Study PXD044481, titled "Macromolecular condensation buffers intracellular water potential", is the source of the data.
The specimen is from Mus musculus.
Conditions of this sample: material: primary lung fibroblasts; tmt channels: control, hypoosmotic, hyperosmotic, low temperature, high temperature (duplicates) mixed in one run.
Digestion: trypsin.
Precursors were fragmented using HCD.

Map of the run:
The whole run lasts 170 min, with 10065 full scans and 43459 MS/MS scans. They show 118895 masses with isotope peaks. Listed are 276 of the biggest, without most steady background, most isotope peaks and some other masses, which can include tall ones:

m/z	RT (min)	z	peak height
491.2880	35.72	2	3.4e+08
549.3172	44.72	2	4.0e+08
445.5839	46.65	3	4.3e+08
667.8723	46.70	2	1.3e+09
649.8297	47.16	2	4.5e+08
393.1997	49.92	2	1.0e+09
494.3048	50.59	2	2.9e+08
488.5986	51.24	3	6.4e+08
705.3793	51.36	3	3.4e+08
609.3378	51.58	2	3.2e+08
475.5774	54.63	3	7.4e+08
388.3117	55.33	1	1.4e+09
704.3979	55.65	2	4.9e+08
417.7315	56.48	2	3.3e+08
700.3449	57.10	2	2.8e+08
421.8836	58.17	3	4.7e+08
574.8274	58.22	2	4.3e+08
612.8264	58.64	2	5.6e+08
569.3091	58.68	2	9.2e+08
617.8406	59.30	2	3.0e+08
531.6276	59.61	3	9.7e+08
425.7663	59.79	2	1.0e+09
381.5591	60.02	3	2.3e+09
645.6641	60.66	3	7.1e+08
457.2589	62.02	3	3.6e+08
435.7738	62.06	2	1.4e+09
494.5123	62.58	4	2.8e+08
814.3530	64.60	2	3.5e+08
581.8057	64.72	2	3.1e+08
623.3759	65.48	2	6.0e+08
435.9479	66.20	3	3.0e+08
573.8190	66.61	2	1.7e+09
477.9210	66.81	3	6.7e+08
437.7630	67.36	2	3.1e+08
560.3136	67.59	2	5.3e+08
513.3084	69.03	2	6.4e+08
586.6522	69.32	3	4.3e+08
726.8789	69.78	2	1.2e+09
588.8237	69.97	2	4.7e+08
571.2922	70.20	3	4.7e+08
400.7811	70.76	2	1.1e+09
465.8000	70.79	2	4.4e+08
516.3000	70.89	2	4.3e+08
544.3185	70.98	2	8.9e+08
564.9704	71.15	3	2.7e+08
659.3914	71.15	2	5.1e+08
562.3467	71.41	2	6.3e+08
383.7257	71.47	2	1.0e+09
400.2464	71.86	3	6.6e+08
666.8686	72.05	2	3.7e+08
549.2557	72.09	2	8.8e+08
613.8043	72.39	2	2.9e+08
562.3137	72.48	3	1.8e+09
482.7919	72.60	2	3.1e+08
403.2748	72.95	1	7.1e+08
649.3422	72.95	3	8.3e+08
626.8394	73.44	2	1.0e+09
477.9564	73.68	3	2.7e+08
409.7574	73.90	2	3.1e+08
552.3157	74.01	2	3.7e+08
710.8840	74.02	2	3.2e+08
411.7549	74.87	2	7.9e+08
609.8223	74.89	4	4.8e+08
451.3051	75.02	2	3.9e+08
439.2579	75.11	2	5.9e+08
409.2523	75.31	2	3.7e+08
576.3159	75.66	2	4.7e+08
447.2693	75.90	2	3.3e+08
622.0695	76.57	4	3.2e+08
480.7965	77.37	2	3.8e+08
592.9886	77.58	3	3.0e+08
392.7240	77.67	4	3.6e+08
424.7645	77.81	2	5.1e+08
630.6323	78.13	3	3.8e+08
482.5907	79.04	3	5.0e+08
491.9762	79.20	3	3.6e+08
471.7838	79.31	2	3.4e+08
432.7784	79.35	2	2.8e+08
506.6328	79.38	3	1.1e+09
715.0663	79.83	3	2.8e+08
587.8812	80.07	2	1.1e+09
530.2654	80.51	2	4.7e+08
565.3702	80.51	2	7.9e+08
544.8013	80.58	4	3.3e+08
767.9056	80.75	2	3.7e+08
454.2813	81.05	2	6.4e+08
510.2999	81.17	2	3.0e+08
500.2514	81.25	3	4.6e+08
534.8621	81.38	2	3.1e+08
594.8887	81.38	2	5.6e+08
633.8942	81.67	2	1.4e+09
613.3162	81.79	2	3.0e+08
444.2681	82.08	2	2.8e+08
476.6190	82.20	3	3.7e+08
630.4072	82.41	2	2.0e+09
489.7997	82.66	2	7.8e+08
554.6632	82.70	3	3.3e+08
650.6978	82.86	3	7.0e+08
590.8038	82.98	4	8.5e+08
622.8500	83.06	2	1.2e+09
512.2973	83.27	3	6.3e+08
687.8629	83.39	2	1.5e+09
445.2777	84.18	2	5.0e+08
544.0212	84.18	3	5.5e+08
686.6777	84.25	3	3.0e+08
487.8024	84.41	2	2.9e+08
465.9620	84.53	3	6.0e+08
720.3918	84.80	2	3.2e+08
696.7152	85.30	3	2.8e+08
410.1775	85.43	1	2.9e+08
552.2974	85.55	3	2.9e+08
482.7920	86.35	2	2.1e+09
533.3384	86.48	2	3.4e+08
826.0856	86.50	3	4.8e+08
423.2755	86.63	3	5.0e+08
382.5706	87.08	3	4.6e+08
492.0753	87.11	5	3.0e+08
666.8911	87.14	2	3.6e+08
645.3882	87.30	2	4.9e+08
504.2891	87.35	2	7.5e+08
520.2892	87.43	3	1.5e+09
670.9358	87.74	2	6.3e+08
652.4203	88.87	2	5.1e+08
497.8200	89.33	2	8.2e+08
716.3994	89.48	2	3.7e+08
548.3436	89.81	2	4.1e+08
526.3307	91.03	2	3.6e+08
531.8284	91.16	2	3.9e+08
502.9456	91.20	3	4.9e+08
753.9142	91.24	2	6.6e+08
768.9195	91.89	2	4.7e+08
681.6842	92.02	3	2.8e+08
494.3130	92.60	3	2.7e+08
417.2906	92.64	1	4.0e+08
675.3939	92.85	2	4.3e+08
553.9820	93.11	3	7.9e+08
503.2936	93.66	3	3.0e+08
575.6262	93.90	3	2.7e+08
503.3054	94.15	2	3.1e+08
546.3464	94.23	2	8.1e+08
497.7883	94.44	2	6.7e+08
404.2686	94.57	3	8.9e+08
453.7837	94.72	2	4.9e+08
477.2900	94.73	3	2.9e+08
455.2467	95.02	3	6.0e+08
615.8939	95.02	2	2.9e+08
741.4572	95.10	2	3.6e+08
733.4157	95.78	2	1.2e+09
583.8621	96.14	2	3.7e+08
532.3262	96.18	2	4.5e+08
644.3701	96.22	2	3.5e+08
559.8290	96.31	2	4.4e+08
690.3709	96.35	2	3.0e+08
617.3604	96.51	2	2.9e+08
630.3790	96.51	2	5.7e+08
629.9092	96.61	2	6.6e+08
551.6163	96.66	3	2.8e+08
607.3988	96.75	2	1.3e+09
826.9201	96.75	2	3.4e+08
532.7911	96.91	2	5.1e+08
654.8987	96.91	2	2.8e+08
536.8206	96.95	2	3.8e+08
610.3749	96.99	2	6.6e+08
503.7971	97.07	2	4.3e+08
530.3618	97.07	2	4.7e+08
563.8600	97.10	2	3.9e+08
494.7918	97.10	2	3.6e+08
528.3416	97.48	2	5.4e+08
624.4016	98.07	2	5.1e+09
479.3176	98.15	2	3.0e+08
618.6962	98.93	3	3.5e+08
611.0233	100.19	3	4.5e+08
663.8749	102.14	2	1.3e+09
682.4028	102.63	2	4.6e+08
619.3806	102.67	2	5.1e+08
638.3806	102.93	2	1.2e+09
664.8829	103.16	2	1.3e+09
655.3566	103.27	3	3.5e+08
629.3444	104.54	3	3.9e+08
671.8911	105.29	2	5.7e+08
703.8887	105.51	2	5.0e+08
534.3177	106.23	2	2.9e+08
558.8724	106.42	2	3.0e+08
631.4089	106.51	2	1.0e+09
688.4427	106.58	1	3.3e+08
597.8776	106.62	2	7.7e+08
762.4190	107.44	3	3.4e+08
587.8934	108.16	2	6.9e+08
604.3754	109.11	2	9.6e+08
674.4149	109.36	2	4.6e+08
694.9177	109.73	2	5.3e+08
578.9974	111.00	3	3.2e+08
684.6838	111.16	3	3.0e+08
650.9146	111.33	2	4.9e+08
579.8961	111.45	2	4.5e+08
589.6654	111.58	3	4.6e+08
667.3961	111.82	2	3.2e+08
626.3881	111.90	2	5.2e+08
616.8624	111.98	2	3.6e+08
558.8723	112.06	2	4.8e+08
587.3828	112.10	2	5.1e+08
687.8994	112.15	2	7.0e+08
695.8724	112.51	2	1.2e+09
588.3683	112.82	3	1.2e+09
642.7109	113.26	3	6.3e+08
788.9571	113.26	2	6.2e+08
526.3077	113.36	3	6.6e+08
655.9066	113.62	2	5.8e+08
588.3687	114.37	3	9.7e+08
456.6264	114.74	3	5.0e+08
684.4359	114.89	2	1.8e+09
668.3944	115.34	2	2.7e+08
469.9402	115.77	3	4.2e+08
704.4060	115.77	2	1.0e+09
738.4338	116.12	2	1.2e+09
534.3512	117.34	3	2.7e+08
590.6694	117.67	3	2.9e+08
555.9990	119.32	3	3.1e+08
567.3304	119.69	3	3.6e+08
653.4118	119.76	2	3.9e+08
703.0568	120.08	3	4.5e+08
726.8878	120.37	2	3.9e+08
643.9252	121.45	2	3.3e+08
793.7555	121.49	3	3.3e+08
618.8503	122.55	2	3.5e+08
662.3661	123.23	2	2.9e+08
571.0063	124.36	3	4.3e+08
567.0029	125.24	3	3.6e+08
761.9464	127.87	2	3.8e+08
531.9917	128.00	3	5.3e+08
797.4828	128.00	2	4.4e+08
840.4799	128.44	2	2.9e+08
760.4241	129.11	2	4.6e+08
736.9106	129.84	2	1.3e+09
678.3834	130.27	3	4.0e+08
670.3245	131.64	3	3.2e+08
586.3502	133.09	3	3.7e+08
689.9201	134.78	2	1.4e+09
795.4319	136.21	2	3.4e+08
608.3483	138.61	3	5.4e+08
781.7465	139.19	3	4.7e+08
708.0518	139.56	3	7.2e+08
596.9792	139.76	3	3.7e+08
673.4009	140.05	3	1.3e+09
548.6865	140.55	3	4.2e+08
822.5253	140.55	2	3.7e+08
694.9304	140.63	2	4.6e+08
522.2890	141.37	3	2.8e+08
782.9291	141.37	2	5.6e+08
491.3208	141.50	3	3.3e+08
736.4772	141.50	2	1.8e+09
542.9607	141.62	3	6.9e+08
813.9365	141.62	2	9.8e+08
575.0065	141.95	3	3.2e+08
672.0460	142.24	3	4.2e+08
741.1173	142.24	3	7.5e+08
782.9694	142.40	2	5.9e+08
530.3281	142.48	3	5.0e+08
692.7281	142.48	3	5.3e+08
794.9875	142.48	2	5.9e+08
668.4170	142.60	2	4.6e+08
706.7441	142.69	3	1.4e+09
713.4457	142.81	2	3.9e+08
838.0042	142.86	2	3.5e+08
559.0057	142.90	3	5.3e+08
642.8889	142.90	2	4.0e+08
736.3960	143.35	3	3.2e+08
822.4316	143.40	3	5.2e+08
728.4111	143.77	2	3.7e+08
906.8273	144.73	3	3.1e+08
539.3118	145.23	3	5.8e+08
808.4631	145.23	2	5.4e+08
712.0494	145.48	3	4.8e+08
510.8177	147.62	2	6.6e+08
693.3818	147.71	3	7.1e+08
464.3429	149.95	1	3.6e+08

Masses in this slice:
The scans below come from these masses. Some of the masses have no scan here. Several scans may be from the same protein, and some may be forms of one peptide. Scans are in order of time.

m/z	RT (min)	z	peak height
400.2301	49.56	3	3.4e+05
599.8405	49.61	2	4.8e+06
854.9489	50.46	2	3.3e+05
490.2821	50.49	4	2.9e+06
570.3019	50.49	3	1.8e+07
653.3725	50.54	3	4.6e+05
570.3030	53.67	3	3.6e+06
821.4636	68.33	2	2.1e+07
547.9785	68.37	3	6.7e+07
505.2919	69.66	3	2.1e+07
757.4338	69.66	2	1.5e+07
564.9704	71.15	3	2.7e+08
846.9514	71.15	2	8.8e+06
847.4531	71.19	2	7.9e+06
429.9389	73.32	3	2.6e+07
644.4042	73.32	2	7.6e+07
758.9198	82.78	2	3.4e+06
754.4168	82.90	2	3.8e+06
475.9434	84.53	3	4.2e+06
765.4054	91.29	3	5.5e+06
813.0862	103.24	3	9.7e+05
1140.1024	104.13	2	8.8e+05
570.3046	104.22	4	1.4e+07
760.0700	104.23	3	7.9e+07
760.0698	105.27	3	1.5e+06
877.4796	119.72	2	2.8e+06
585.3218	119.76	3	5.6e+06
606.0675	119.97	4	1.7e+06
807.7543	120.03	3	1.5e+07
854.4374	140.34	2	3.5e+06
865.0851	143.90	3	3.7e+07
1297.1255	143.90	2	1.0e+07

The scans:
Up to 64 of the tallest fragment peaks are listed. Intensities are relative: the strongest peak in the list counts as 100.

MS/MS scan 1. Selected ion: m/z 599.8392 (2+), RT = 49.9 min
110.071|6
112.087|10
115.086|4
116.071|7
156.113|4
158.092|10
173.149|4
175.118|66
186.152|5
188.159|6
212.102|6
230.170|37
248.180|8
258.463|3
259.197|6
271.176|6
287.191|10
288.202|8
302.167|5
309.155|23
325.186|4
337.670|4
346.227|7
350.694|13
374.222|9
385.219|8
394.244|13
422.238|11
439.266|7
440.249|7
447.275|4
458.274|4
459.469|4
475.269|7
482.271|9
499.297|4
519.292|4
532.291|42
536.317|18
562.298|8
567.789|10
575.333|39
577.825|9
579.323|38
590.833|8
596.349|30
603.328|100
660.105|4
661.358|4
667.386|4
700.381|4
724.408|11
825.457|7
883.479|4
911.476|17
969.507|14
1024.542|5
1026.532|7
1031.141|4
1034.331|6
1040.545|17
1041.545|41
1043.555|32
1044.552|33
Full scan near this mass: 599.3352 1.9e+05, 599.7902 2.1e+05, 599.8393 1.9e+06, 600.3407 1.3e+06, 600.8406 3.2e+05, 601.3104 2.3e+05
What it could be:
  [TMT6plex]-GSTGAPPNLR	firm, 99%
Protein: Segment polarity protein dishevelled homolog DVL-2 (Dvl2, Q60838)
Fragment assignments:
175.118  y1
288.202  y2
499.297  y4
596.349  y5
667.386  y6
724.408  y7
825.457  y8
287.191  b1
374.222  b2
475.269  b3
532.291  b4
603.328  b5
700.381  b6
911.476  b8
158.092  y1-NH3
271.176  y2-NH3
385.219  y3-NH3
482.271  y4-NH3
579.323  y5-NH3
259.197  a1
346.227  a2
447.275  a3
575.333  a5
883.479  a8
590.833  p-H2O++
212.102  int(PN)
309.155  int(PPN)
325.186  int(PNL)
422.238  int(PPNL)
112.087  immonium R-NH3
230.170  intact tag

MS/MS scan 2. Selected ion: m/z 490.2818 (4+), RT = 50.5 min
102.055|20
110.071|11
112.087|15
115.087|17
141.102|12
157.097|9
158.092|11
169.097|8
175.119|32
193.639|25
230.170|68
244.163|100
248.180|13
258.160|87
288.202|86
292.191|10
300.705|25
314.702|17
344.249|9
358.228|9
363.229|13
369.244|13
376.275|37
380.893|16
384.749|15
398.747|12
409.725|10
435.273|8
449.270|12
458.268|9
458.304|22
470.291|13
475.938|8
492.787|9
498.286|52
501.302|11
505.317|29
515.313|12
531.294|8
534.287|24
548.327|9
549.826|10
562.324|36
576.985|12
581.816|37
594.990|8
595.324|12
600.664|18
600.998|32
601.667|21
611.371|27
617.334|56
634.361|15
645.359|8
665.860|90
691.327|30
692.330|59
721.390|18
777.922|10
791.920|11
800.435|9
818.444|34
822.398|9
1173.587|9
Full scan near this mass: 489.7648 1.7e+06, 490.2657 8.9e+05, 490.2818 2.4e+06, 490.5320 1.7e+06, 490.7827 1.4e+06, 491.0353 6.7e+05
What it could be:
  [TMT6plex]-REIPATSRPSEEK[TMT6plex]	firm, 99%
Protein: Ataxin-1 (Atxn1, P54254)
Fragment assignments:
376.275  y1
505.317  y2
634.361  y3
721.390  y4
818.444  y5
409.725  y5++
531.294  y7++
581.816  y8++
617.334  y9++
665.860  y10++
193.639  b1++
515.313  b2
258.160  b2++
314.702  b3++
363.229  b4++
398.747  b5++
449.270  b6++
492.787  b7++
380.893  b8+++
791.920  b12++
800.435  y5-H2O
777.922  y12-H2O++
498.286  b2-NH3
611.371  b3-NH3
562.324  b8-NH3++
141.102  int(PA-CO)
169.097  int(PA)
102.055  immonium E
112.087  immonium R-NH3
230.170  intact tag

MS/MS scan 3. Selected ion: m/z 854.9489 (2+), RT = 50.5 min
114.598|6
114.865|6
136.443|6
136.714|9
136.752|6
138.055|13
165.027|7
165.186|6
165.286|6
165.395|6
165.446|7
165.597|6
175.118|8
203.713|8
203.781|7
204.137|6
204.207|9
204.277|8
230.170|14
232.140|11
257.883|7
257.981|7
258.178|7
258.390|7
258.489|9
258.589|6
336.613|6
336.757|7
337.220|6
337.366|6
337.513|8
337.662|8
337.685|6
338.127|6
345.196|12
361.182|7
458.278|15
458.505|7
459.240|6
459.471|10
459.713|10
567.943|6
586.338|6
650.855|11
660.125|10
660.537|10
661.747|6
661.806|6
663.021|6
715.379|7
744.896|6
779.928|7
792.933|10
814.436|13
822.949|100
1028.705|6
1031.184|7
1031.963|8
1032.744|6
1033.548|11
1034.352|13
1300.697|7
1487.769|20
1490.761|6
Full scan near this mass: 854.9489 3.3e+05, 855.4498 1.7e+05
What it could be:
  [TMT6plex]-DLQEM[Oxidation]K[TMT6plex]EEGR	good, 90%
Protein: Solute carrier family 2, facilitated glucose transporter member 1 (Slc2a1, P17809)
Fragment assignments:
175.118  y1
232.140  y2
361.182  y3
345.196  b1
458.278  b2
586.338  b3
715.379  b4
1300.697  y9-CH4SO
822.949  p-CH4SO++
230.170  intact tag

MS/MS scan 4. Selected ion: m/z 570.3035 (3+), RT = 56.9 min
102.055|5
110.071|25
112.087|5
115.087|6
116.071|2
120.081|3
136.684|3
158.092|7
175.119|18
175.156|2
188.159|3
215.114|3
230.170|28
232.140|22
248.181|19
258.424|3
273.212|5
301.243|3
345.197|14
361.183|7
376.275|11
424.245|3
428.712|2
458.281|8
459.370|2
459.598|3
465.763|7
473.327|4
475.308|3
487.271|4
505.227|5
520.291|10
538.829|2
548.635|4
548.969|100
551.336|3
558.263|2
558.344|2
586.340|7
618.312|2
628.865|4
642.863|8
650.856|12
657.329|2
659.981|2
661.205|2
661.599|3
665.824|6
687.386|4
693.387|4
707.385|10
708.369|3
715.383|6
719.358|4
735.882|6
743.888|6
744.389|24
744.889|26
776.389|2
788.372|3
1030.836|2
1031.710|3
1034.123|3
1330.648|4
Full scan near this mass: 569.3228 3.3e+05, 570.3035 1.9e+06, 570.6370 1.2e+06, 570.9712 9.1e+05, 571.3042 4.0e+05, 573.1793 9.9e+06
Same neutral mass as scan 3, at another charge, but 6 min later. The peaks in common include that scan's b1, b2, b3, b4, y1, y2 and y3.
What it could be:
  [TMT6plex]-DLQEM[Oxidation]K[TMT6plex]EEGR	firm, 99%
Protein: Solute carrier family 2, facilitated glucose transporter member 1 (Slc2a1, P17809)
Fragment assignments:
175.119  y1
232.140  y2
361.183  y3
424.245  y5++
345.197  b1
458.281  b2
586.340  b3
715.383  b4
158.092  y1-NH3
215.114  y2-NH3
558.344  a3
687.386  a4
548.969  p-CH4SO+++
102.055  immonium E
112.087  immonium R-NH3
230.170  intact tag

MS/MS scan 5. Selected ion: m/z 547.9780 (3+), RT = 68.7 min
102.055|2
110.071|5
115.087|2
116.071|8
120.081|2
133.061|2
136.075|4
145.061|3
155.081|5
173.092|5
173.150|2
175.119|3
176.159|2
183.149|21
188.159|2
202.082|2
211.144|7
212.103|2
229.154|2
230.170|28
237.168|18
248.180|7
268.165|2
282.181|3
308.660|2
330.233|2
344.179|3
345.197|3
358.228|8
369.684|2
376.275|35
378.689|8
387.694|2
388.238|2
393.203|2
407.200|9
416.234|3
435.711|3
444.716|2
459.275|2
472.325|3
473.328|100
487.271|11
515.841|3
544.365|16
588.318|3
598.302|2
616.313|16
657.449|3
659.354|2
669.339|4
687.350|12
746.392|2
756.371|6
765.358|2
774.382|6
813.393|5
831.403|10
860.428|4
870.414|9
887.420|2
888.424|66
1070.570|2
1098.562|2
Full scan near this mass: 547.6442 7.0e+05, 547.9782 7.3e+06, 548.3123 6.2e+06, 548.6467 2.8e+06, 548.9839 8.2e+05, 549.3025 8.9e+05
What it could be:
  [TMT6plex]-QEEASGGPLAPK[TMT6plex]	firm, 99%
Protein: Vasodilator-stimulated phosphoprotein (Vasp, P70460)
Fragment assignments:
376.275  y1
473.328  y2
237.168  y2++
544.365  y3
657.449  y4
358.228  b1
487.271  b2
616.313  b3
687.350  b4
774.382  b5
831.403  b6
888.424  b7
1098.562  b9
598.302  b3-H2O
669.339  b4-H2O
756.371  b5-H2O
813.393  b6-H2O
870.414  b7-H2O
330.233  a1
459.275  a2
588.318  a3
659.354  a4
746.392  a5
860.428  a7
1070.570  a9
145.061  int(SG)
155.081  int(GP)
183.149  int(PL-CO)
202.082  int(SGG)
211.144  int(PL)
212.103  int(GGP)
268.165  int(GPL)
282.181  int(PLA)
102.055  immonium E
230.170  intact tag

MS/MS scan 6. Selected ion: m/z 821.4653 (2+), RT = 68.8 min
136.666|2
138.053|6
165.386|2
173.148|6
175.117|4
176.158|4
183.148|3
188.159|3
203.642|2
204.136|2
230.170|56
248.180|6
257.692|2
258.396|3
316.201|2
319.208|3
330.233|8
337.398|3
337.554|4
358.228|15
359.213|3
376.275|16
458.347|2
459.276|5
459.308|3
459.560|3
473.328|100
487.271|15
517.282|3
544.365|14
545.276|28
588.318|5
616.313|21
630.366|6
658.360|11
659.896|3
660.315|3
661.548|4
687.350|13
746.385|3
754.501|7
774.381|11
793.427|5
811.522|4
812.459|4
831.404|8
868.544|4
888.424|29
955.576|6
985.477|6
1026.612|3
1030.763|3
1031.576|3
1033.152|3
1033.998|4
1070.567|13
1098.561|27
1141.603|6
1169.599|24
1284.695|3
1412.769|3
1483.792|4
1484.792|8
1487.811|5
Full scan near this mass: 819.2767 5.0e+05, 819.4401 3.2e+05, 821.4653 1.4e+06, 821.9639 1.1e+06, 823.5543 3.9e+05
Same neutral mass as scan 5, in a different charge state and at about the same time. Recurring here: scan 5's b4, b5, b6, b7, b9, y1, y2 and y3.
What it could be:
  [TMT6plex]-QEEASGGPLAPK[TMT6plex]	firm, 99%
Protein: Vasodilator-stimulated phosphoprotein (Vasp, P70460)
Fragment assignments:
376.275  y1
473.328  y2
544.365  y3
754.501  y5
811.522  y6
868.544  y7
955.576  y8
1026.612  y9
1284.695  y11
358.228  b1
487.271  b2
616.313  b3
687.350  b4
774.381  b5
831.404  b6
888.424  b7
985.477  b8
1098.561  b9
1169.599  b10
330.233  a1
459.276  a2
588.318  a3
746.385  a5
1070.567  a9
1141.603  a10
812.459  p-H2O++
230.170  intact tag

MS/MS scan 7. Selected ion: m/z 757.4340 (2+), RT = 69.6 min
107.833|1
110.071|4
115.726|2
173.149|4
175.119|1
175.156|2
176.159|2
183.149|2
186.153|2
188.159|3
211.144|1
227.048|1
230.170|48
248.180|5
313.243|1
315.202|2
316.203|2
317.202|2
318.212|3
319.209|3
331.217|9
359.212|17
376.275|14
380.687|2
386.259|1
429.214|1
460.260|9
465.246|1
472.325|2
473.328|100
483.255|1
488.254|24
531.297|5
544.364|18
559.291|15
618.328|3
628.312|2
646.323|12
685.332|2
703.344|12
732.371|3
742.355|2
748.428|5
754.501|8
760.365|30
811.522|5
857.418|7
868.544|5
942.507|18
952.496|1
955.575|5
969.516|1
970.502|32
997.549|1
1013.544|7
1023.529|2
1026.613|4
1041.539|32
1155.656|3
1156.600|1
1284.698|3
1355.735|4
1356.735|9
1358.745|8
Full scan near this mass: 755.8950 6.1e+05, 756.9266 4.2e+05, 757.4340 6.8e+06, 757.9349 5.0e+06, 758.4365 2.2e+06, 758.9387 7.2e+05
Against scan 5, the neutral mass is about 128.06 Da lighter. The peaks in common include scan 5's y1, y2 and y3. Moved by the same mass: that scan's b2 to 359.212 (b1 here), b3 to 488.254 (b2 here), b4 to 559.291 (b3 here), b5 to 646.323 (b4 here), b6 to 703.344 (b5 here).
What it could be:
  [TMT6plex]-EEASGGPLAPK[TMT6plex]	firm, 99%
Protein: Vasodilator-stimulated phosphoprotein (Vasp, P70460)
Fragment assignments:
376.275  y1
473.328  y2
544.364  y3
754.501  y5
811.522  y6
868.544  y7
955.575  y8
1026.613  y9
1155.656  y10
359.212  b1
488.254  b2
559.291  b3
646.323  b4
703.344  b5
760.365  b6
857.418  b7
970.502  b8
1041.539  b9
628.312  b4-H2O
685.332  b5-H2O
742.355  b6-H2O
952.496  b8-H2O
1023.529  b9-H2O
331.217  a1
460.260  a2
531.297  a3
618.328  a4
732.371  a6
942.507  a8
1013.544  a9
748.428  p-H2O++
183.149  int(PL-CO)
211.144  int(PL)
230.170  intact tag

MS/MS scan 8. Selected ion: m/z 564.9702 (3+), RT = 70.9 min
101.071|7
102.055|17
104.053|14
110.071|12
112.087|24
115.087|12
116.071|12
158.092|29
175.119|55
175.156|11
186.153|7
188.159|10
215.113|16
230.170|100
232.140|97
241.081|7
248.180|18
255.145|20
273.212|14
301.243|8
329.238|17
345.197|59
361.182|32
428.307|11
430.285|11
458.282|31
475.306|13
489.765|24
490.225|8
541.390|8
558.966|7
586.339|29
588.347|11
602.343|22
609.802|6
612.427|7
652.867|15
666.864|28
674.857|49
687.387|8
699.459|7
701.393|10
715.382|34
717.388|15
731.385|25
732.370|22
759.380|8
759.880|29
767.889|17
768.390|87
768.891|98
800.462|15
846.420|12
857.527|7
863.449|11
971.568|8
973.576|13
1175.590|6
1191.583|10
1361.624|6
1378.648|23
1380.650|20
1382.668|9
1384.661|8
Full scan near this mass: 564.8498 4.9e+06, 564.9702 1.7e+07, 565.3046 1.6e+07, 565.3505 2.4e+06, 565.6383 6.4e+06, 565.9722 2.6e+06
Against scan 3, the neutral mass is about 15.99 Da lighter. Shared peaks include that scan's b1, b2, b3, b4, y1, y2 and y3.
What it could be:
  [TMT6plex]-DLQEMK[TMT6plex]EEGR	firm, 99%
Protein: Solute carrier family 2, facilitated glucose transporter member 1 (Slc2a1, P17809)
Fragment assignments:
175.119  y1
232.140  y2
361.182  y3
490.225  y4
489.765  y6++
674.857  y9++
345.197  b1
458.282  b2
586.339  b3
715.382  b4
846.420  b5
602.343  b6++
666.864  b7++
731.385  b8++
158.092  y1-NH3
215.113  y2-NH3
609.802  y8-NH3++
430.285  a2
687.387  a4
558.966  p-H2O+++
101.071  immonium Q
102.055  immonium E
104.053  immonium M
112.087  immonium R-NH3
230.170  intact tag

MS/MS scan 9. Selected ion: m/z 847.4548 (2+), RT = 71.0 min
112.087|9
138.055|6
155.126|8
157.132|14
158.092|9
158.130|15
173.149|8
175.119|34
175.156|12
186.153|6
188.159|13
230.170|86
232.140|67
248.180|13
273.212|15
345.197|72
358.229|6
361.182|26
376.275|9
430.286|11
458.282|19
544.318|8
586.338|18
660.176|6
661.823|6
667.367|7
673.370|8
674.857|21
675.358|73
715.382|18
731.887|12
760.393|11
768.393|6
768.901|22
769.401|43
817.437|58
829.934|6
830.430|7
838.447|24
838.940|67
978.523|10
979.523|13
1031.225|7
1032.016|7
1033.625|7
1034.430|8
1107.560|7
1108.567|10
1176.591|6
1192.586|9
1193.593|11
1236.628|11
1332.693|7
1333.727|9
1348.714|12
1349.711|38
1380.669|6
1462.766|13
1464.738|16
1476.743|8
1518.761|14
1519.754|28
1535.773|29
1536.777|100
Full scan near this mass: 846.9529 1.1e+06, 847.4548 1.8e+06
What it could be:
  [TMT6plex]-DLQEMK[TMT6plex]EEGR as its M+1 isotope	firm, 99%
Protein: Solute carrier family 2, facilitated glucose transporter member 1 (Slc2a1, P17809)
Fragment assignments:
175.119  y1
232.140  y2
361.182  y3
978.523  y6
1107.560  y7
1348.714  y9
674.857  y9++
345.197  b1
458.282  b2
586.338  b3
715.382  b4
158.092  y1-NH3
430.286  a2
838.447  p-NH3++
673.370  int(K[TMT6plex]EEG)
112.087  immonium R-NH3
230.170  intact tag
675.358  y9++ M+1
979.523  y6 M+1
1108.567  y7 M+1
1349.711  y9 M+1

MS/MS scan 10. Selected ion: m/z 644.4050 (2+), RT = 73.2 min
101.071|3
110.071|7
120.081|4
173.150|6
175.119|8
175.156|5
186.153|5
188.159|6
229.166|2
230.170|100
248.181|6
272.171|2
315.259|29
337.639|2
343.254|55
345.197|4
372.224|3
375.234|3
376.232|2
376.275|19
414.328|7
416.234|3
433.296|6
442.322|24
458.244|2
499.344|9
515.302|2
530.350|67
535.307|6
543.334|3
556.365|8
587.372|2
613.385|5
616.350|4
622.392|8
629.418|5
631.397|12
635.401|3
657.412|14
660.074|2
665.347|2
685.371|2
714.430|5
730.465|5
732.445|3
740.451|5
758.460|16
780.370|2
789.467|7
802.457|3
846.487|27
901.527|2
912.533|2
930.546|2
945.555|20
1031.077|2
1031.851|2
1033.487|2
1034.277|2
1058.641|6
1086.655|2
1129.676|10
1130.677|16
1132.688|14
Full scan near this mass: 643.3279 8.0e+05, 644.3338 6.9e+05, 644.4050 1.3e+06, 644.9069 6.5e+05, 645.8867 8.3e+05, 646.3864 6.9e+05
What it could be:
  [TMT6plex]-LVGGTTPGK[TMT6plex]	firm, 99%
Protein: Succinate--CoA ligase [ADP/GDP-forming] subunit alpha, mitochondrial (Suclg1, Q9WUM5)
Fragment assignments:
376.275  y1
433.296  y2
530.350  y3
631.397  y4
732.445  y5
789.467  y6
846.487  y7
945.555  y8
343.254  b1
442.322  b2
499.344  b3
556.365  b4
657.412  b5
758.460  b6
912.533  b8
613.385  y4-H2O
714.430  y5-H2O
740.451  b6-H2O
315.259  a1
414.328  a2
629.418  a5
730.465  a6
635.401  p-H2O++
230.170  intact tag

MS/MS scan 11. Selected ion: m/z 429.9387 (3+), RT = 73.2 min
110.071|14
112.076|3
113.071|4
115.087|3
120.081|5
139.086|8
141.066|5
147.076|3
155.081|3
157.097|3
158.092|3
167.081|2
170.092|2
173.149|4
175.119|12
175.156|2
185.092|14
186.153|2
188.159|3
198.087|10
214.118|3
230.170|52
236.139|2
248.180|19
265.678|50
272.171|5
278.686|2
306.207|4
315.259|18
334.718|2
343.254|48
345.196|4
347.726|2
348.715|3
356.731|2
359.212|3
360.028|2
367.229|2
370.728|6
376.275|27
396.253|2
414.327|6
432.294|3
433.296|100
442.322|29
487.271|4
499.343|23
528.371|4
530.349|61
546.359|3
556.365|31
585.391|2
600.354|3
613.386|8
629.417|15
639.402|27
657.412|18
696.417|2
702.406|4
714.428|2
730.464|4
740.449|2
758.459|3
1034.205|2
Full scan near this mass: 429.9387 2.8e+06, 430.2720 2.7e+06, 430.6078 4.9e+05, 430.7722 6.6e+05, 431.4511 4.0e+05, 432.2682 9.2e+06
Same neutral mass as scan 10, at another charge and at about the same time. Recurring here: scan 10's b2, b3, b4, b5, b6, y1, y2 and y3.
What it could be:
  [TMT6plex]-LVGGTTPGK[TMT6plex]	firm, 99%
Protein: Succinate--CoA ligase [ADP/GDP-forming] subunit alpha, mitochondrial (Suclg1, Q9WUM5)
Fragment assignments:
376.275  y1
433.296  y2
530.349  y3
265.678  y3++
343.254  b1
442.322  b2
499.343  b3
556.365  b4
657.412  b5
758.459  b6
613.386  y4-H2O
714.428  y5-H2O
639.402  b5-H2O
740.449  b6-H2O
315.259  a1
414.327  a2
528.371  a4
629.417  a5
730.464  a6
155.081  int(PG)
157.097  int(VG)
214.118  int(VGG)
230.170  intact tag

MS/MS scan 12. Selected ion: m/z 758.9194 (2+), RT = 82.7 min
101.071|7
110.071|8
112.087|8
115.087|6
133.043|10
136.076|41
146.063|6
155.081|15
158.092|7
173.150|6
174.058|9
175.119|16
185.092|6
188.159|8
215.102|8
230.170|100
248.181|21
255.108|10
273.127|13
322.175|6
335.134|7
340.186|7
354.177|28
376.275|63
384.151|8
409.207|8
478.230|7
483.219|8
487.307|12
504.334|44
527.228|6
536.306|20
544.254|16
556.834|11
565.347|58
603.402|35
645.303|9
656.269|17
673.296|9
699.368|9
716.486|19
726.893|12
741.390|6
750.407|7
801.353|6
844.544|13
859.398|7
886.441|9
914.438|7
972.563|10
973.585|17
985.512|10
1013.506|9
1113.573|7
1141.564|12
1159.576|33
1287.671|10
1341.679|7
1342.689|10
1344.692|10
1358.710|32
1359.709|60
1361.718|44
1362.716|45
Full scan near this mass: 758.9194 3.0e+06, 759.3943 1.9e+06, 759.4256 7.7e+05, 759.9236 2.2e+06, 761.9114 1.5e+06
What it could be:
  [Acetyl]-MVDREQLVQK[TMT6plex]	firm, 99%
Protein: 14-3-3 protein gamma (Ywhag, P61982)
Fragment assignments:
376.275  y1
504.334  y2
603.402  y3
716.486  y4
844.544  y5
973.585  y6
565.347  y7++
174.058  b1
273.127  b2
544.254  b4
673.296  b5
801.353  b6
914.438  b7
1013.506  b8
1141.564  b9
556.834  y7-NH3++
527.228  b4-NH3
656.269  b5-NH3
146.063  a1
645.303  a5
886.441  a7
985.512  a8
1113.573  a9
750.407  p-NH3++
101.071  immonium Q
112.087  immonium R-NH3
230.170  intact tag

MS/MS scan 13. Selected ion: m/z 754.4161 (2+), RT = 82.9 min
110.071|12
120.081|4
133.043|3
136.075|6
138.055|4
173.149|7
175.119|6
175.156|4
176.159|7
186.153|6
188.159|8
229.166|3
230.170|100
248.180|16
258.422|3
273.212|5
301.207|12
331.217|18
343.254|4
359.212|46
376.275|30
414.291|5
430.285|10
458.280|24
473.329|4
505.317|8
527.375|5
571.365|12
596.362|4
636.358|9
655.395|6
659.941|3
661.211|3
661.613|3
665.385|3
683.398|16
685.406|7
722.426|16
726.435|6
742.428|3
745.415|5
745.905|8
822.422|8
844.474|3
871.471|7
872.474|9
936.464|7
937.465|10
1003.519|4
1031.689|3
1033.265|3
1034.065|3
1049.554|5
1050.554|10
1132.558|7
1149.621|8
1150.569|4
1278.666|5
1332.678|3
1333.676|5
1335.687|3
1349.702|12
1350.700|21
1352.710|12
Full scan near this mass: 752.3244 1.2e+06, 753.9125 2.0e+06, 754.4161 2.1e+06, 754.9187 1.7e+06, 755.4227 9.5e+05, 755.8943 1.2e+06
What it could be:
  [TMT6plex]-EVLNGEMEK[TMT6plex] as its M+1 isotope	firm, 99%
Protein: Ataxin-1 (Atxn1, P54254)
Fragment assignments:
376.275  y1
505.317  y2
636.358  y3
822.422  y5
936.464  y6
1049.554  y7
359.212  b1
458.280  b2
571.365  b3
685.406  b4
742.428  b5
871.471  b6
331.217  a1
430.285  a2
230.170  intact tag
872.474  b6 M+1
937.465  y6 M+1
1050.554  y7 M+1

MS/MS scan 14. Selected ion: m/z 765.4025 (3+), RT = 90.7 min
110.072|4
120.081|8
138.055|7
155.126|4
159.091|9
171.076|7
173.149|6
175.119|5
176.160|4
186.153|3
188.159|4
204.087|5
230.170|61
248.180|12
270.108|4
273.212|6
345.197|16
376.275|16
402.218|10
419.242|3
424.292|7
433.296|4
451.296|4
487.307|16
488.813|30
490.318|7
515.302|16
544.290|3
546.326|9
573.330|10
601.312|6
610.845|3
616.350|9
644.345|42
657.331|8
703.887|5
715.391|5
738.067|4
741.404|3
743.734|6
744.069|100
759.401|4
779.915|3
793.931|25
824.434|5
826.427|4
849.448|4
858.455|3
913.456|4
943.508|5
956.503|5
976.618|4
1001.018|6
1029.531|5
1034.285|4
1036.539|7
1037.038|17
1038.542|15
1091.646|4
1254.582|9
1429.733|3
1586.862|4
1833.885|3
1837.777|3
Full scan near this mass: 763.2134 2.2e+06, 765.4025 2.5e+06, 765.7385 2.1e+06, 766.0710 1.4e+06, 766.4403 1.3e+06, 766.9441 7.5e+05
What it could be:
  [TMT6plex]-DGIEPM[Oxidation]WEDEK[TMT6plex]NK[TMT6plex]	firm, 99%
Protein: Eukaryotic translation initiation factor 4E (Eif4e, P63073)
Fragment assignments:
376.275  y1
490.318  y2
424.292  y3++
976.618  y4
488.813  y4++
1091.646  y5
546.326  y5++
610.845  y6++
703.887  y7++
345.197  b1
402.218  b2
515.302  b3
644.345  b4
741.404  b5
1586.862  y9-CH4SO
824.434  b6-CH4SO
1254.582  b9-CH4SO
487.307  a3
616.350  a4
744.069  p-CH4SO+++
759.401  p-H2O+++
159.091  immonium W
230.170  intact tag

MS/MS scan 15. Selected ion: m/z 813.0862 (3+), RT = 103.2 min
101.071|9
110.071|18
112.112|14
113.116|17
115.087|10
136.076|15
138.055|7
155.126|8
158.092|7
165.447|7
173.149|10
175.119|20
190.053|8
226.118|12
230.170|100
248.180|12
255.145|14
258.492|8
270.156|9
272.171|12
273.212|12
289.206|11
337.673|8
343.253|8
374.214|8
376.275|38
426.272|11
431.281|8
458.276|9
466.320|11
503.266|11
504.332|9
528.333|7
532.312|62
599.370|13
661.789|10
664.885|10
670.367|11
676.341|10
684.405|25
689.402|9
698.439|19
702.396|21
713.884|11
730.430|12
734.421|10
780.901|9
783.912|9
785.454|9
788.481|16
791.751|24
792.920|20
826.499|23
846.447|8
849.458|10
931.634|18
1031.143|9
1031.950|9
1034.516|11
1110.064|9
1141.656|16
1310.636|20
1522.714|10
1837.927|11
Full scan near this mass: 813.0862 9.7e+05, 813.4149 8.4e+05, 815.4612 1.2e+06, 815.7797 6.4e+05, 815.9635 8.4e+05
What it could be:
  [TMT6plex]-YK[TMT6plex]TPDFESTGLYSAM[Oxidation]PR	firm, 99%
Protein: Glycine amidinotransferase, mitochondrial (Gatm, Q9D964)
Fragment assignments:
175.119  y1
272.171  y2
426.272  b3++
532.312  b5++
670.367  b7++
713.884  b8++
792.920  b10++
849.458  b11++
158.092  y1-NH3
255.145  y2-NH3
676.341  y6-CH4SO
846.447  y8-CH4SO
1310.636  y12-CH4SO
1522.714  y14-CH4SO
783.912  b10-H2O++
791.751  p-CH4SO+++
136.076  immonium Y
230.170  intact tag

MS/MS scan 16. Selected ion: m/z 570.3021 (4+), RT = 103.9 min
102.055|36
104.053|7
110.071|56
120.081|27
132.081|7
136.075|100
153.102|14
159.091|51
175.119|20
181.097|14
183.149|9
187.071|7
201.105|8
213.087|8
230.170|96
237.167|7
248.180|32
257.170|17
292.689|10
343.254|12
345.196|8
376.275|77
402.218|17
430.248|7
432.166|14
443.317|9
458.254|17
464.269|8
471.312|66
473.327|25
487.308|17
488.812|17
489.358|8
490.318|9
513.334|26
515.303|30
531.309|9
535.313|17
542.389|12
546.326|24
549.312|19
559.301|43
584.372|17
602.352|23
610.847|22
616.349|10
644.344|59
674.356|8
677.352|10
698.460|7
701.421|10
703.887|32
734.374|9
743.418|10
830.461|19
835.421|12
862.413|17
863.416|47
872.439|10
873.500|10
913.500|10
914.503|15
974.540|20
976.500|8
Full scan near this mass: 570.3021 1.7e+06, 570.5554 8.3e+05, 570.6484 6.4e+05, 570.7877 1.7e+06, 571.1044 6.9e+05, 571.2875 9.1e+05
Relative to scan 14, the neutral mass is about 16.01 Da lighter. Shared peaks include that scan's b3, b4, y1, y2, y4++, y5++, y6++ and y7++.
What it could be:
  [TMT6plex]-DGIEPMWEDEK[TMT6plex]NK[TMT6plex]	firm, 99%
Protein: Eukaryotic translation initiation factor 4E (Eif4e, P63073)
Fragment assignments:
376.275  y1
490.318  y2
488.812  y4++
546.326  y5++
610.847  y6++
703.887  y7++
345.196  b1
402.218  b2
515.303  b3
644.344  b4
872.439  b6
487.308  a3
616.349  a4
102.055  immonium E
104.053  immonium M
159.091  immonium W
230.170  intact tag

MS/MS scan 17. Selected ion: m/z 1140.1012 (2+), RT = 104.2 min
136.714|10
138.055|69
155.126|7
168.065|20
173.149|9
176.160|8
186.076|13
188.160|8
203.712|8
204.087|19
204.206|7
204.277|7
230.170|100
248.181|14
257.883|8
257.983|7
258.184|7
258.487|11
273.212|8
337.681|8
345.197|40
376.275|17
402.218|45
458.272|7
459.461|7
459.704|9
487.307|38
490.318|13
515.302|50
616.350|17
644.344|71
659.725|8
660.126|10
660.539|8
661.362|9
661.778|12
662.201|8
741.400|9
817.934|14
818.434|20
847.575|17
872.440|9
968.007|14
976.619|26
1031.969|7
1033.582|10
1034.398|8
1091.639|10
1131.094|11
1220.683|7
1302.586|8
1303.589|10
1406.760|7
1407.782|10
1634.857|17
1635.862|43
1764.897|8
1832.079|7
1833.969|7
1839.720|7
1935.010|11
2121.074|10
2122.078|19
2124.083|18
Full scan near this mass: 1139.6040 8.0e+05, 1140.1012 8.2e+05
What it could be:
  [TMT6plex]-DGIEPMWEDEK[TMT6plex]NK[TMT6plex] as its M+1 isotope	firm, 99%
Protein: Eukaryotic translation initiation factor 4E (Eif4e, P63073)
Fragment assignments:
376.275  y1
490.318  y2
847.575  y3
976.619  y4
1091.639  y5
1220.683  y6
1406.760  y7
1634.857  y9
817.934  y9++
345.197  b1
402.218  b2
515.302  b3
644.344  b4
741.400  b5
872.440  b6
1302.586  b9
487.307  a3
616.350  a4
1131.094  p-NH3++
230.170  intact tag
818.434  y9++ M+1
1303.589  b9 M+1
1635.862  y9 M+1

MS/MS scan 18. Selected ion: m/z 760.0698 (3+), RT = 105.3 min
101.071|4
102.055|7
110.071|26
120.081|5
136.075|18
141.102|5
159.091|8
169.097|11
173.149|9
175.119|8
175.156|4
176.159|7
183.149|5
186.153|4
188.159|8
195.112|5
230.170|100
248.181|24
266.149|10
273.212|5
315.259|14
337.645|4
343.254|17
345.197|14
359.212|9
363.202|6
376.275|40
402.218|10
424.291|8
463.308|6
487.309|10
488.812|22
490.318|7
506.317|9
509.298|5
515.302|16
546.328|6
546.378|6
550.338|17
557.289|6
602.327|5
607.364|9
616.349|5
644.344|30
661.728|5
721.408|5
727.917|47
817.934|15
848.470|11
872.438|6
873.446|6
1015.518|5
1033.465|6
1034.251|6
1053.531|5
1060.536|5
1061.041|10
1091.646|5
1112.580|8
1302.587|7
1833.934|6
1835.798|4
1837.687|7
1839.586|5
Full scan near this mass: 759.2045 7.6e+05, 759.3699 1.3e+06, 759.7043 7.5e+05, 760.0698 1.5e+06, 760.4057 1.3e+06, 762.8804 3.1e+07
The same neutral mass as scan 16, at another charge. Recurring here: scan 16's b2, b3, b4, b6, y1, y2, y4++ and y5++.
What it could be:
  [TMT6plex]-DGIEPMWEDEK[TMT6plex]NK[TMT6plex]	firm, 99%
Protein: Eukaryotic translation initiation factor 4E (Eif4e, P63073)
Fragment assignments:
376.275  y1
490.318  y2
424.291  y3++
488.812  y4++
1091.646  y5
546.328  y5++
817.934  y9++
345.197  b1
402.218  b2
515.302  b3
644.344  b4
872.438  b6
1302.587  b9
873.446  y10-H2O++
487.309  a3
616.349  a4
102.055  immonium E
159.091  immonium W
230.170  intact tag

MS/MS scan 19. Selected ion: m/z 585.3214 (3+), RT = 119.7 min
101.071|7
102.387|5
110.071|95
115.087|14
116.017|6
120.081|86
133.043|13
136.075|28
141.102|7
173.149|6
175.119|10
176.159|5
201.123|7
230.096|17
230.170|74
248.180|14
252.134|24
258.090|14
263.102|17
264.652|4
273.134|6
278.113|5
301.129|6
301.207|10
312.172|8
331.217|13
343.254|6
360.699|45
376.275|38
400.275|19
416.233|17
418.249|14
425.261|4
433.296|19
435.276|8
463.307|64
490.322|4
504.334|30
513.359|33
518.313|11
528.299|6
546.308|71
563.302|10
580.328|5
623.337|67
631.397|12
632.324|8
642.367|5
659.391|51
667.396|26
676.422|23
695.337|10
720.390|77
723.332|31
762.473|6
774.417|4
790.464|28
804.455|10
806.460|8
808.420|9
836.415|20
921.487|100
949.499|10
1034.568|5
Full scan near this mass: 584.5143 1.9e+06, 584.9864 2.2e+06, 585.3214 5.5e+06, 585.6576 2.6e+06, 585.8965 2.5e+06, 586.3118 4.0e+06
What it could be:
  [TMT6plex]-TSQLFDLPC[Carbamidomethyl]SK[TMT6plex]	firm, 99%
Protein: Ataxin-1 (Atxn1, P54254)
Fragment assignments:
376.275  y1
463.307  y2
623.337  y3
312.172  y3++
720.390  y4
360.699  y4++
331.217  b1
418.249  b2
546.308  b3
659.391  b4
806.460  b5
921.487  b6
1034.568  b7
528.299  b3-H2O
642.367  b4-NH3
518.313  a3
631.397  a4
230.096  int(PC[Carbamidomethyl]-CO)
258.090  int(PC[Carbamidomethyl])
263.102  int(FD)
101.071  immonium Q
120.081  immonium F
133.043  immonium C(cam)
230.170  intact tag

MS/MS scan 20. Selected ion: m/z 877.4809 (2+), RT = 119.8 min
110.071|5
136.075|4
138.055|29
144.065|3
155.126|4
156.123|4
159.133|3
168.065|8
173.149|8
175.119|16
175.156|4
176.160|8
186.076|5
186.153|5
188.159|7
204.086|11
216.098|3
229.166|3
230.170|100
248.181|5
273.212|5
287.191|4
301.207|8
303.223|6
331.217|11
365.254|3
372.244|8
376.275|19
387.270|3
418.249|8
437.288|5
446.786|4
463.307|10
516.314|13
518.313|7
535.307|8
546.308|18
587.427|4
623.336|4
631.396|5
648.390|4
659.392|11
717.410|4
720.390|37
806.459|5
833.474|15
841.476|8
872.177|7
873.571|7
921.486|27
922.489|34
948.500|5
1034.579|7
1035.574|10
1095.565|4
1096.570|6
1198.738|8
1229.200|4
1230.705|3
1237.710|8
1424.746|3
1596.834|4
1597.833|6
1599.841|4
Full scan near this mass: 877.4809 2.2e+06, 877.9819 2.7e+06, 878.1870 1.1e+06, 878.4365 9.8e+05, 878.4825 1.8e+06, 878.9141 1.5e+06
Same neutral mass as scan 19, at another charge and at about the same time. Shared peaks include that scan's b4, b5, b6, b7, y1, y2, y3 and y4.
What it could be:
  [TMT6plex]-TSQLFDLPC[Carbamidomethyl]SK[TMT6plex]	firm, 99%
Protein: Ataxin-1 (Atxn1, P54254)
Fragment assignments:
376.275  y1
463.307  y2
623.336  y3
720.390  y4
833.474  y5
948.500  y6
1095.565  y7
331.217  b1
418.249  b2
546.308  b3
659.392  b4
806.459  b5
921.486  b6
1034.579  b7
303.223  a1
518.313  a3
631.396  a4
230.170  intact tag

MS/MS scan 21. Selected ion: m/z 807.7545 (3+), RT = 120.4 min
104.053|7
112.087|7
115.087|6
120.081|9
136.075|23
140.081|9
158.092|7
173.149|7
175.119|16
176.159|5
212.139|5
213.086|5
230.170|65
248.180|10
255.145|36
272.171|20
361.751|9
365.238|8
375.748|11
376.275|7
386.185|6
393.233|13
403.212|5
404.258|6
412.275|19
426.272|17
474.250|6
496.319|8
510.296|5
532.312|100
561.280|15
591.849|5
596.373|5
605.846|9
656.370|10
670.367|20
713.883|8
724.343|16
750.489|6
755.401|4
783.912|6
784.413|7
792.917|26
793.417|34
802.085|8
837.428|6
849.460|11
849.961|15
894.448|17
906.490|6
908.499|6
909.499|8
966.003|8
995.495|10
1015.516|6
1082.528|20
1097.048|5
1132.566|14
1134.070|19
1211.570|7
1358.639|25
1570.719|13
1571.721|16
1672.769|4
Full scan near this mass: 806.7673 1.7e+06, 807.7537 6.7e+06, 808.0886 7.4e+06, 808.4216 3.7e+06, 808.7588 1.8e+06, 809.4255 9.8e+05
Relative to scan 15, this peptide measures about 16.00 Da lighter. Recurring here: scan 15's b3++, b5++, b7++, b8++, b10++, b11++, y1 and y2.
What it could be:
  [TMT6plex]-YK[TMT6plex]TPDFESTGLYSAMPR	firm, 99%
Protein: Glycine amidinotransferase, mitochondrial (Gatm, Q9D964)
Fragment assignments:
175.119  y1
272.171  y2
403.212  y3
474.250  y4
561.280  y5
724.343  y6
837.428  y7
894.448  y8
995.495  y9
1082.528  y10
1211.570  y11
1358.639  y12
1570.719  y14
393.233  b1
750.489  b2
375.748  b2++
426.272  b3++
532.312  b5++
605.846  b6++
670.367  b7++
713.883  b8++
792.917  b10++
849.460  b11++
158.092  y1-NH3
255.145  y2-NH3
386.185  y3-NH3
755.401  b9-H2O++
783.912  b10-H2O++
365.238  a1
802.085  p-NH3+++
213.086  int(PD)
104.053  immonium M
112.087  immonium R-NH3
120.081  immonium F
136.075  immonium Y
230.170  intact tag
784.413  b10-H2O++ M+1
793.417  b10++ M+1
849.961  b11++ M+1
1571.721  y14 M+1

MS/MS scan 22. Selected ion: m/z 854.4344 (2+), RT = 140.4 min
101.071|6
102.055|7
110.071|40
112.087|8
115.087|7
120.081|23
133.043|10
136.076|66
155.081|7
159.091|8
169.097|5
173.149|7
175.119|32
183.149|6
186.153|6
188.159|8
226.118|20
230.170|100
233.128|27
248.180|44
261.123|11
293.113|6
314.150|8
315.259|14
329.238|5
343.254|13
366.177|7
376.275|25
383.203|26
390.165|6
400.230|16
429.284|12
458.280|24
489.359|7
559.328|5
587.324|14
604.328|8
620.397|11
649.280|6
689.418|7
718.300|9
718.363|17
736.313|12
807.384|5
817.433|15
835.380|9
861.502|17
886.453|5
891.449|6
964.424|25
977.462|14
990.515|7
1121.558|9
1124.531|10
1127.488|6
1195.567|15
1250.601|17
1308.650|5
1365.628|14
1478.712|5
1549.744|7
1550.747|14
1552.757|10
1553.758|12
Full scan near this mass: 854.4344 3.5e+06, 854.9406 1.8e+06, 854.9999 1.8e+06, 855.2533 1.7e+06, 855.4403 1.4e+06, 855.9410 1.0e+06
What it could be:
  [TMT6plex]-IDEMVC[Carbamidomethyl]FALPQR	good, 90%
Protein: ATPase family AAA domain-containing protein 3A (Atad3a, Q925I1)
Fragment assignments:
175.119  y1
400.230  y3
891.449  y7
990.515  y8
1121.558  y9
1250.601  y10
1365.628  y11
343.254  b1
458.280  b2
587.324  b3
718.363  b4
817.433  b5
977.462  b6
1124.531  b7
1195.567  b8
1308.650  b9
383.203  y3-NH3
315.259  a1
559.328  a3
101.071  immonium Q
102.055  immonium E
112.087  immonium R-NH3
120.081  immonium F
133.043  immonium C(cam)
230.170  intact tag

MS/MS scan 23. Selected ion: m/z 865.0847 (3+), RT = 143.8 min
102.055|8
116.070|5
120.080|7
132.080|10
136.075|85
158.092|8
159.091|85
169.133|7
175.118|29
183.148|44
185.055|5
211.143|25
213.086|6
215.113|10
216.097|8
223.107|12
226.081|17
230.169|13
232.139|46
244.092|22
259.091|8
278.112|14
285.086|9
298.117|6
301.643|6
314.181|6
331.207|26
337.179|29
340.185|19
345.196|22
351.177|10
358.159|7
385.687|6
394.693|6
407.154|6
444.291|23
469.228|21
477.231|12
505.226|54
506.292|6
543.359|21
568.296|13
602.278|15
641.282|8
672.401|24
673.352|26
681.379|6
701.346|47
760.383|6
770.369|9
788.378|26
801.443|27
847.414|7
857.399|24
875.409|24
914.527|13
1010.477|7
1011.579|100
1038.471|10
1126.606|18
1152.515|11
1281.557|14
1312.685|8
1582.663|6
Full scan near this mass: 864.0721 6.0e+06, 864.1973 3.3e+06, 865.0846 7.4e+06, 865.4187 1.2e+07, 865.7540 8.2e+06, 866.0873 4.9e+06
What it could be:
  [TMT6plex]-DC[Carbamidomethyl]PVSSYNEWDPLEEVIVGR	firm, 99%
Protein: Glycine amidinotransferase, mitochondrial (Gatm, Q9D964)
Fragment assignments:
175.118  y1
232.139  y2
331.207  y3
444.291  y4
543.359  y5
672.401  y6
801.443  y7
914.527  y8
1011.579  y9
506.292  y9++
1126.606  y10
1312.685  y11
345.196  b1
505.226  b2
602.278  b3
701.346  b4
788.378  b5
875.409  b6
1038.471  b7
1152.515  b8
1281.557  b9
1582.663  b11
158.092  y1-NH3
215.113  y2-NH3
314.181  y3-NH3
770.369  b5-H2O
857.399  b6-H2O
477.231  a2
673.352  a4
760.383  a5
847.414  a6
1010.477  a7
183.148  int(PL-CO)
211.143  int(PL)
213.086  int(DP)
216.097  int(NE-CO)
226.081  int(NE-H2O)
244.092  int(NE)
259.091  int(EE)
278.112  int(YN)
340.185  int(PLE)
358.159  int(EEV)
407.154  int(YNE)
469.228  int(PLEE)
568.296  int(PLEEV)
681.379  int(PLEEVI)
102.055  immonium E
136.075  immonium Y
159.091  immonium W
230.169  intact tag

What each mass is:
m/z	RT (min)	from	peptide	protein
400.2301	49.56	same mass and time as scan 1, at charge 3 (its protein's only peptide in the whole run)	[TMT6plex]-GSTGAPPNLR	Dvl2 (rests on one peptide)
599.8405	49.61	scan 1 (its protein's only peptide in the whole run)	[TMT6plex]-GSTGAPPNLR	Dvl2 (rests on one peptide)
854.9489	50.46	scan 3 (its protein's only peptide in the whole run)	[TMT6plex]-DLQEM[Oxidation]K[TMT6plex]EEGR	Slc2a1 (rests on one peptide)
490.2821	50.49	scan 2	[TMT6plex]-REIPATSRPSEEK[TMT6plex]	Atxn1
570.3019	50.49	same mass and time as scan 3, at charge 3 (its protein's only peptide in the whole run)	[TMT6plex]-DLQEM[Oxidation]K[TMT6plex]EEGR	Slc2a1 (rests on one peptide)
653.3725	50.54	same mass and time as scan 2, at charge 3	[TMT6plex]-REIPATSRPSEEK[TMT6plex]	Atxn1
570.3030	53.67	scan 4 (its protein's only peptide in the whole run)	[TMT6plex]-DLQEM[Oxidation]K[TMT6plex]EEGR	Slc2a1 (rests on one peptide)
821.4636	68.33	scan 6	[TMT6plex]-QEEASGGPLAPK[TMT6plex]	Vasp
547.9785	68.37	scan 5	[TMT6plex]-QEEASGGPLAPK[TMT6plex]	Vasp
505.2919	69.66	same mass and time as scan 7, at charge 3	[TMT6plex]-EEASGGPLAPK[TMT6plex]	Vasp
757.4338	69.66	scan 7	[TMT6plex]-EEASGGPLAPK[TMT6plex]	Vasp
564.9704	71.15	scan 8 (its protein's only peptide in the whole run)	[TMT6plex]-DLQEMK[TMT6plex]EEGR	Slc2a1 (rests on one peptide)
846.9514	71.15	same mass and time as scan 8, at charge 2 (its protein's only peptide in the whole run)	[TMT6plex]-DLQEMK[TMT6plex]EEGR	Slc2a1 (rests on one peptide)
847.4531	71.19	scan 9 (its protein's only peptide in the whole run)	[TMT6plex]-DLQEMK[TMT6plex]EEGR as its M+1 isotope	Slc2a1 (rests on one peptide)
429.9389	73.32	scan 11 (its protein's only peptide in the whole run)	[TMT6plex]-LVGGTTPGK[TMT6plex]	Suclg1 (rests on one peptide)
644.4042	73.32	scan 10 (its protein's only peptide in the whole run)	[TMT6plex]-LVGGTTPGK[TMT6plex]	Suclg1 (rests on one peptide)
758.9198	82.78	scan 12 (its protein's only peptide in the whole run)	[Acetyl]-MVDREQLVQK[TMT6plex]	Ywhag (rests on one peptide)
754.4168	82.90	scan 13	[TMT6plex]-EVLNGEMEK[TMT6plex] as its M+1 isotope	Atxn1
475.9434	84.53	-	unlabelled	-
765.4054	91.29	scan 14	[TMT6plex]-DGIEPM[Oxidation]WEDEK[TMT6plex]NK[TMT6plex]	Eif4e
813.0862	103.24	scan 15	[TMT6plex]-YK[TMT6plex]TPDFESTGLYSAM[Oxidation]PR	Gatm
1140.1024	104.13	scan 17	[TMT6plex]-DGIEPMWEDEK[TMT6plex]NK[TMT6plex] as its M+1 isotope	Eif4e
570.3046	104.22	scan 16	[TMT6plex]-DGIEPMWEDEK[TMT6plex]NK[TMT6plex]	Eif4e
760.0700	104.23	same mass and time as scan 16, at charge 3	[TMT6plex]-DGIEPMWEDEK[TMT6plex]NK[TMT6plex]	Eif4e
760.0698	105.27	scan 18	[TMT6plex]-DGIEPMWEDEK[TMT6plex]NK[TMT6plex]	Eif4e
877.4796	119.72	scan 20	[TMT6plex]-TSQLFDLPC[Carbamidomethyl]SK[TMT6plex]	Atxn1
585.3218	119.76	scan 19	[TMT6plex]-TSQLFDLPC[Carbamidomethyl]SK[TMT6plex]	Atxn1
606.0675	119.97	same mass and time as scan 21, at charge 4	[TMT6plex]-YK[TMT6plex]TPDFESTGLYSAMPR	Gatm
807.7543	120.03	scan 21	[TMT6plex]-YK[TMT6plex]TPDFESTGLYSAMPR	Gatm
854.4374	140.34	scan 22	[TMT6plex]-IDEMVC[Carbamidomethyl]FALPQR	Atad3a
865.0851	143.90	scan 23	[TMT6plex]-DC[Carbamidomethyl]PVSSYNEWDPLEEVIVGR	Gatm
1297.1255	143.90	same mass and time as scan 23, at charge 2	[TMT6plex]-DC[Carbamidomethyl]PVSSYNEWDPLEEVIVGR	Gatm

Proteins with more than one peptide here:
- Scans 2, 13, 19 and 20: 3 peptides of Ataxin-1 (Atxn1, P54254). These scans cover residues 17-29, 298-306 and 641-651 of its 791 residues.
- Scans 5, 6 and 7: 2 peptides of Vasodilator-stimulated phosphoprotein (Vasp, P70460). These scans cover residues 237-248 of its 375 residues.
- Scans 15, 21 and 23: 2 peptides of Glycine amidinotransferase, mitochondrial (Gatm, Q9D964). These scans cover residues 63-82 and 153-169 of its 423 residues.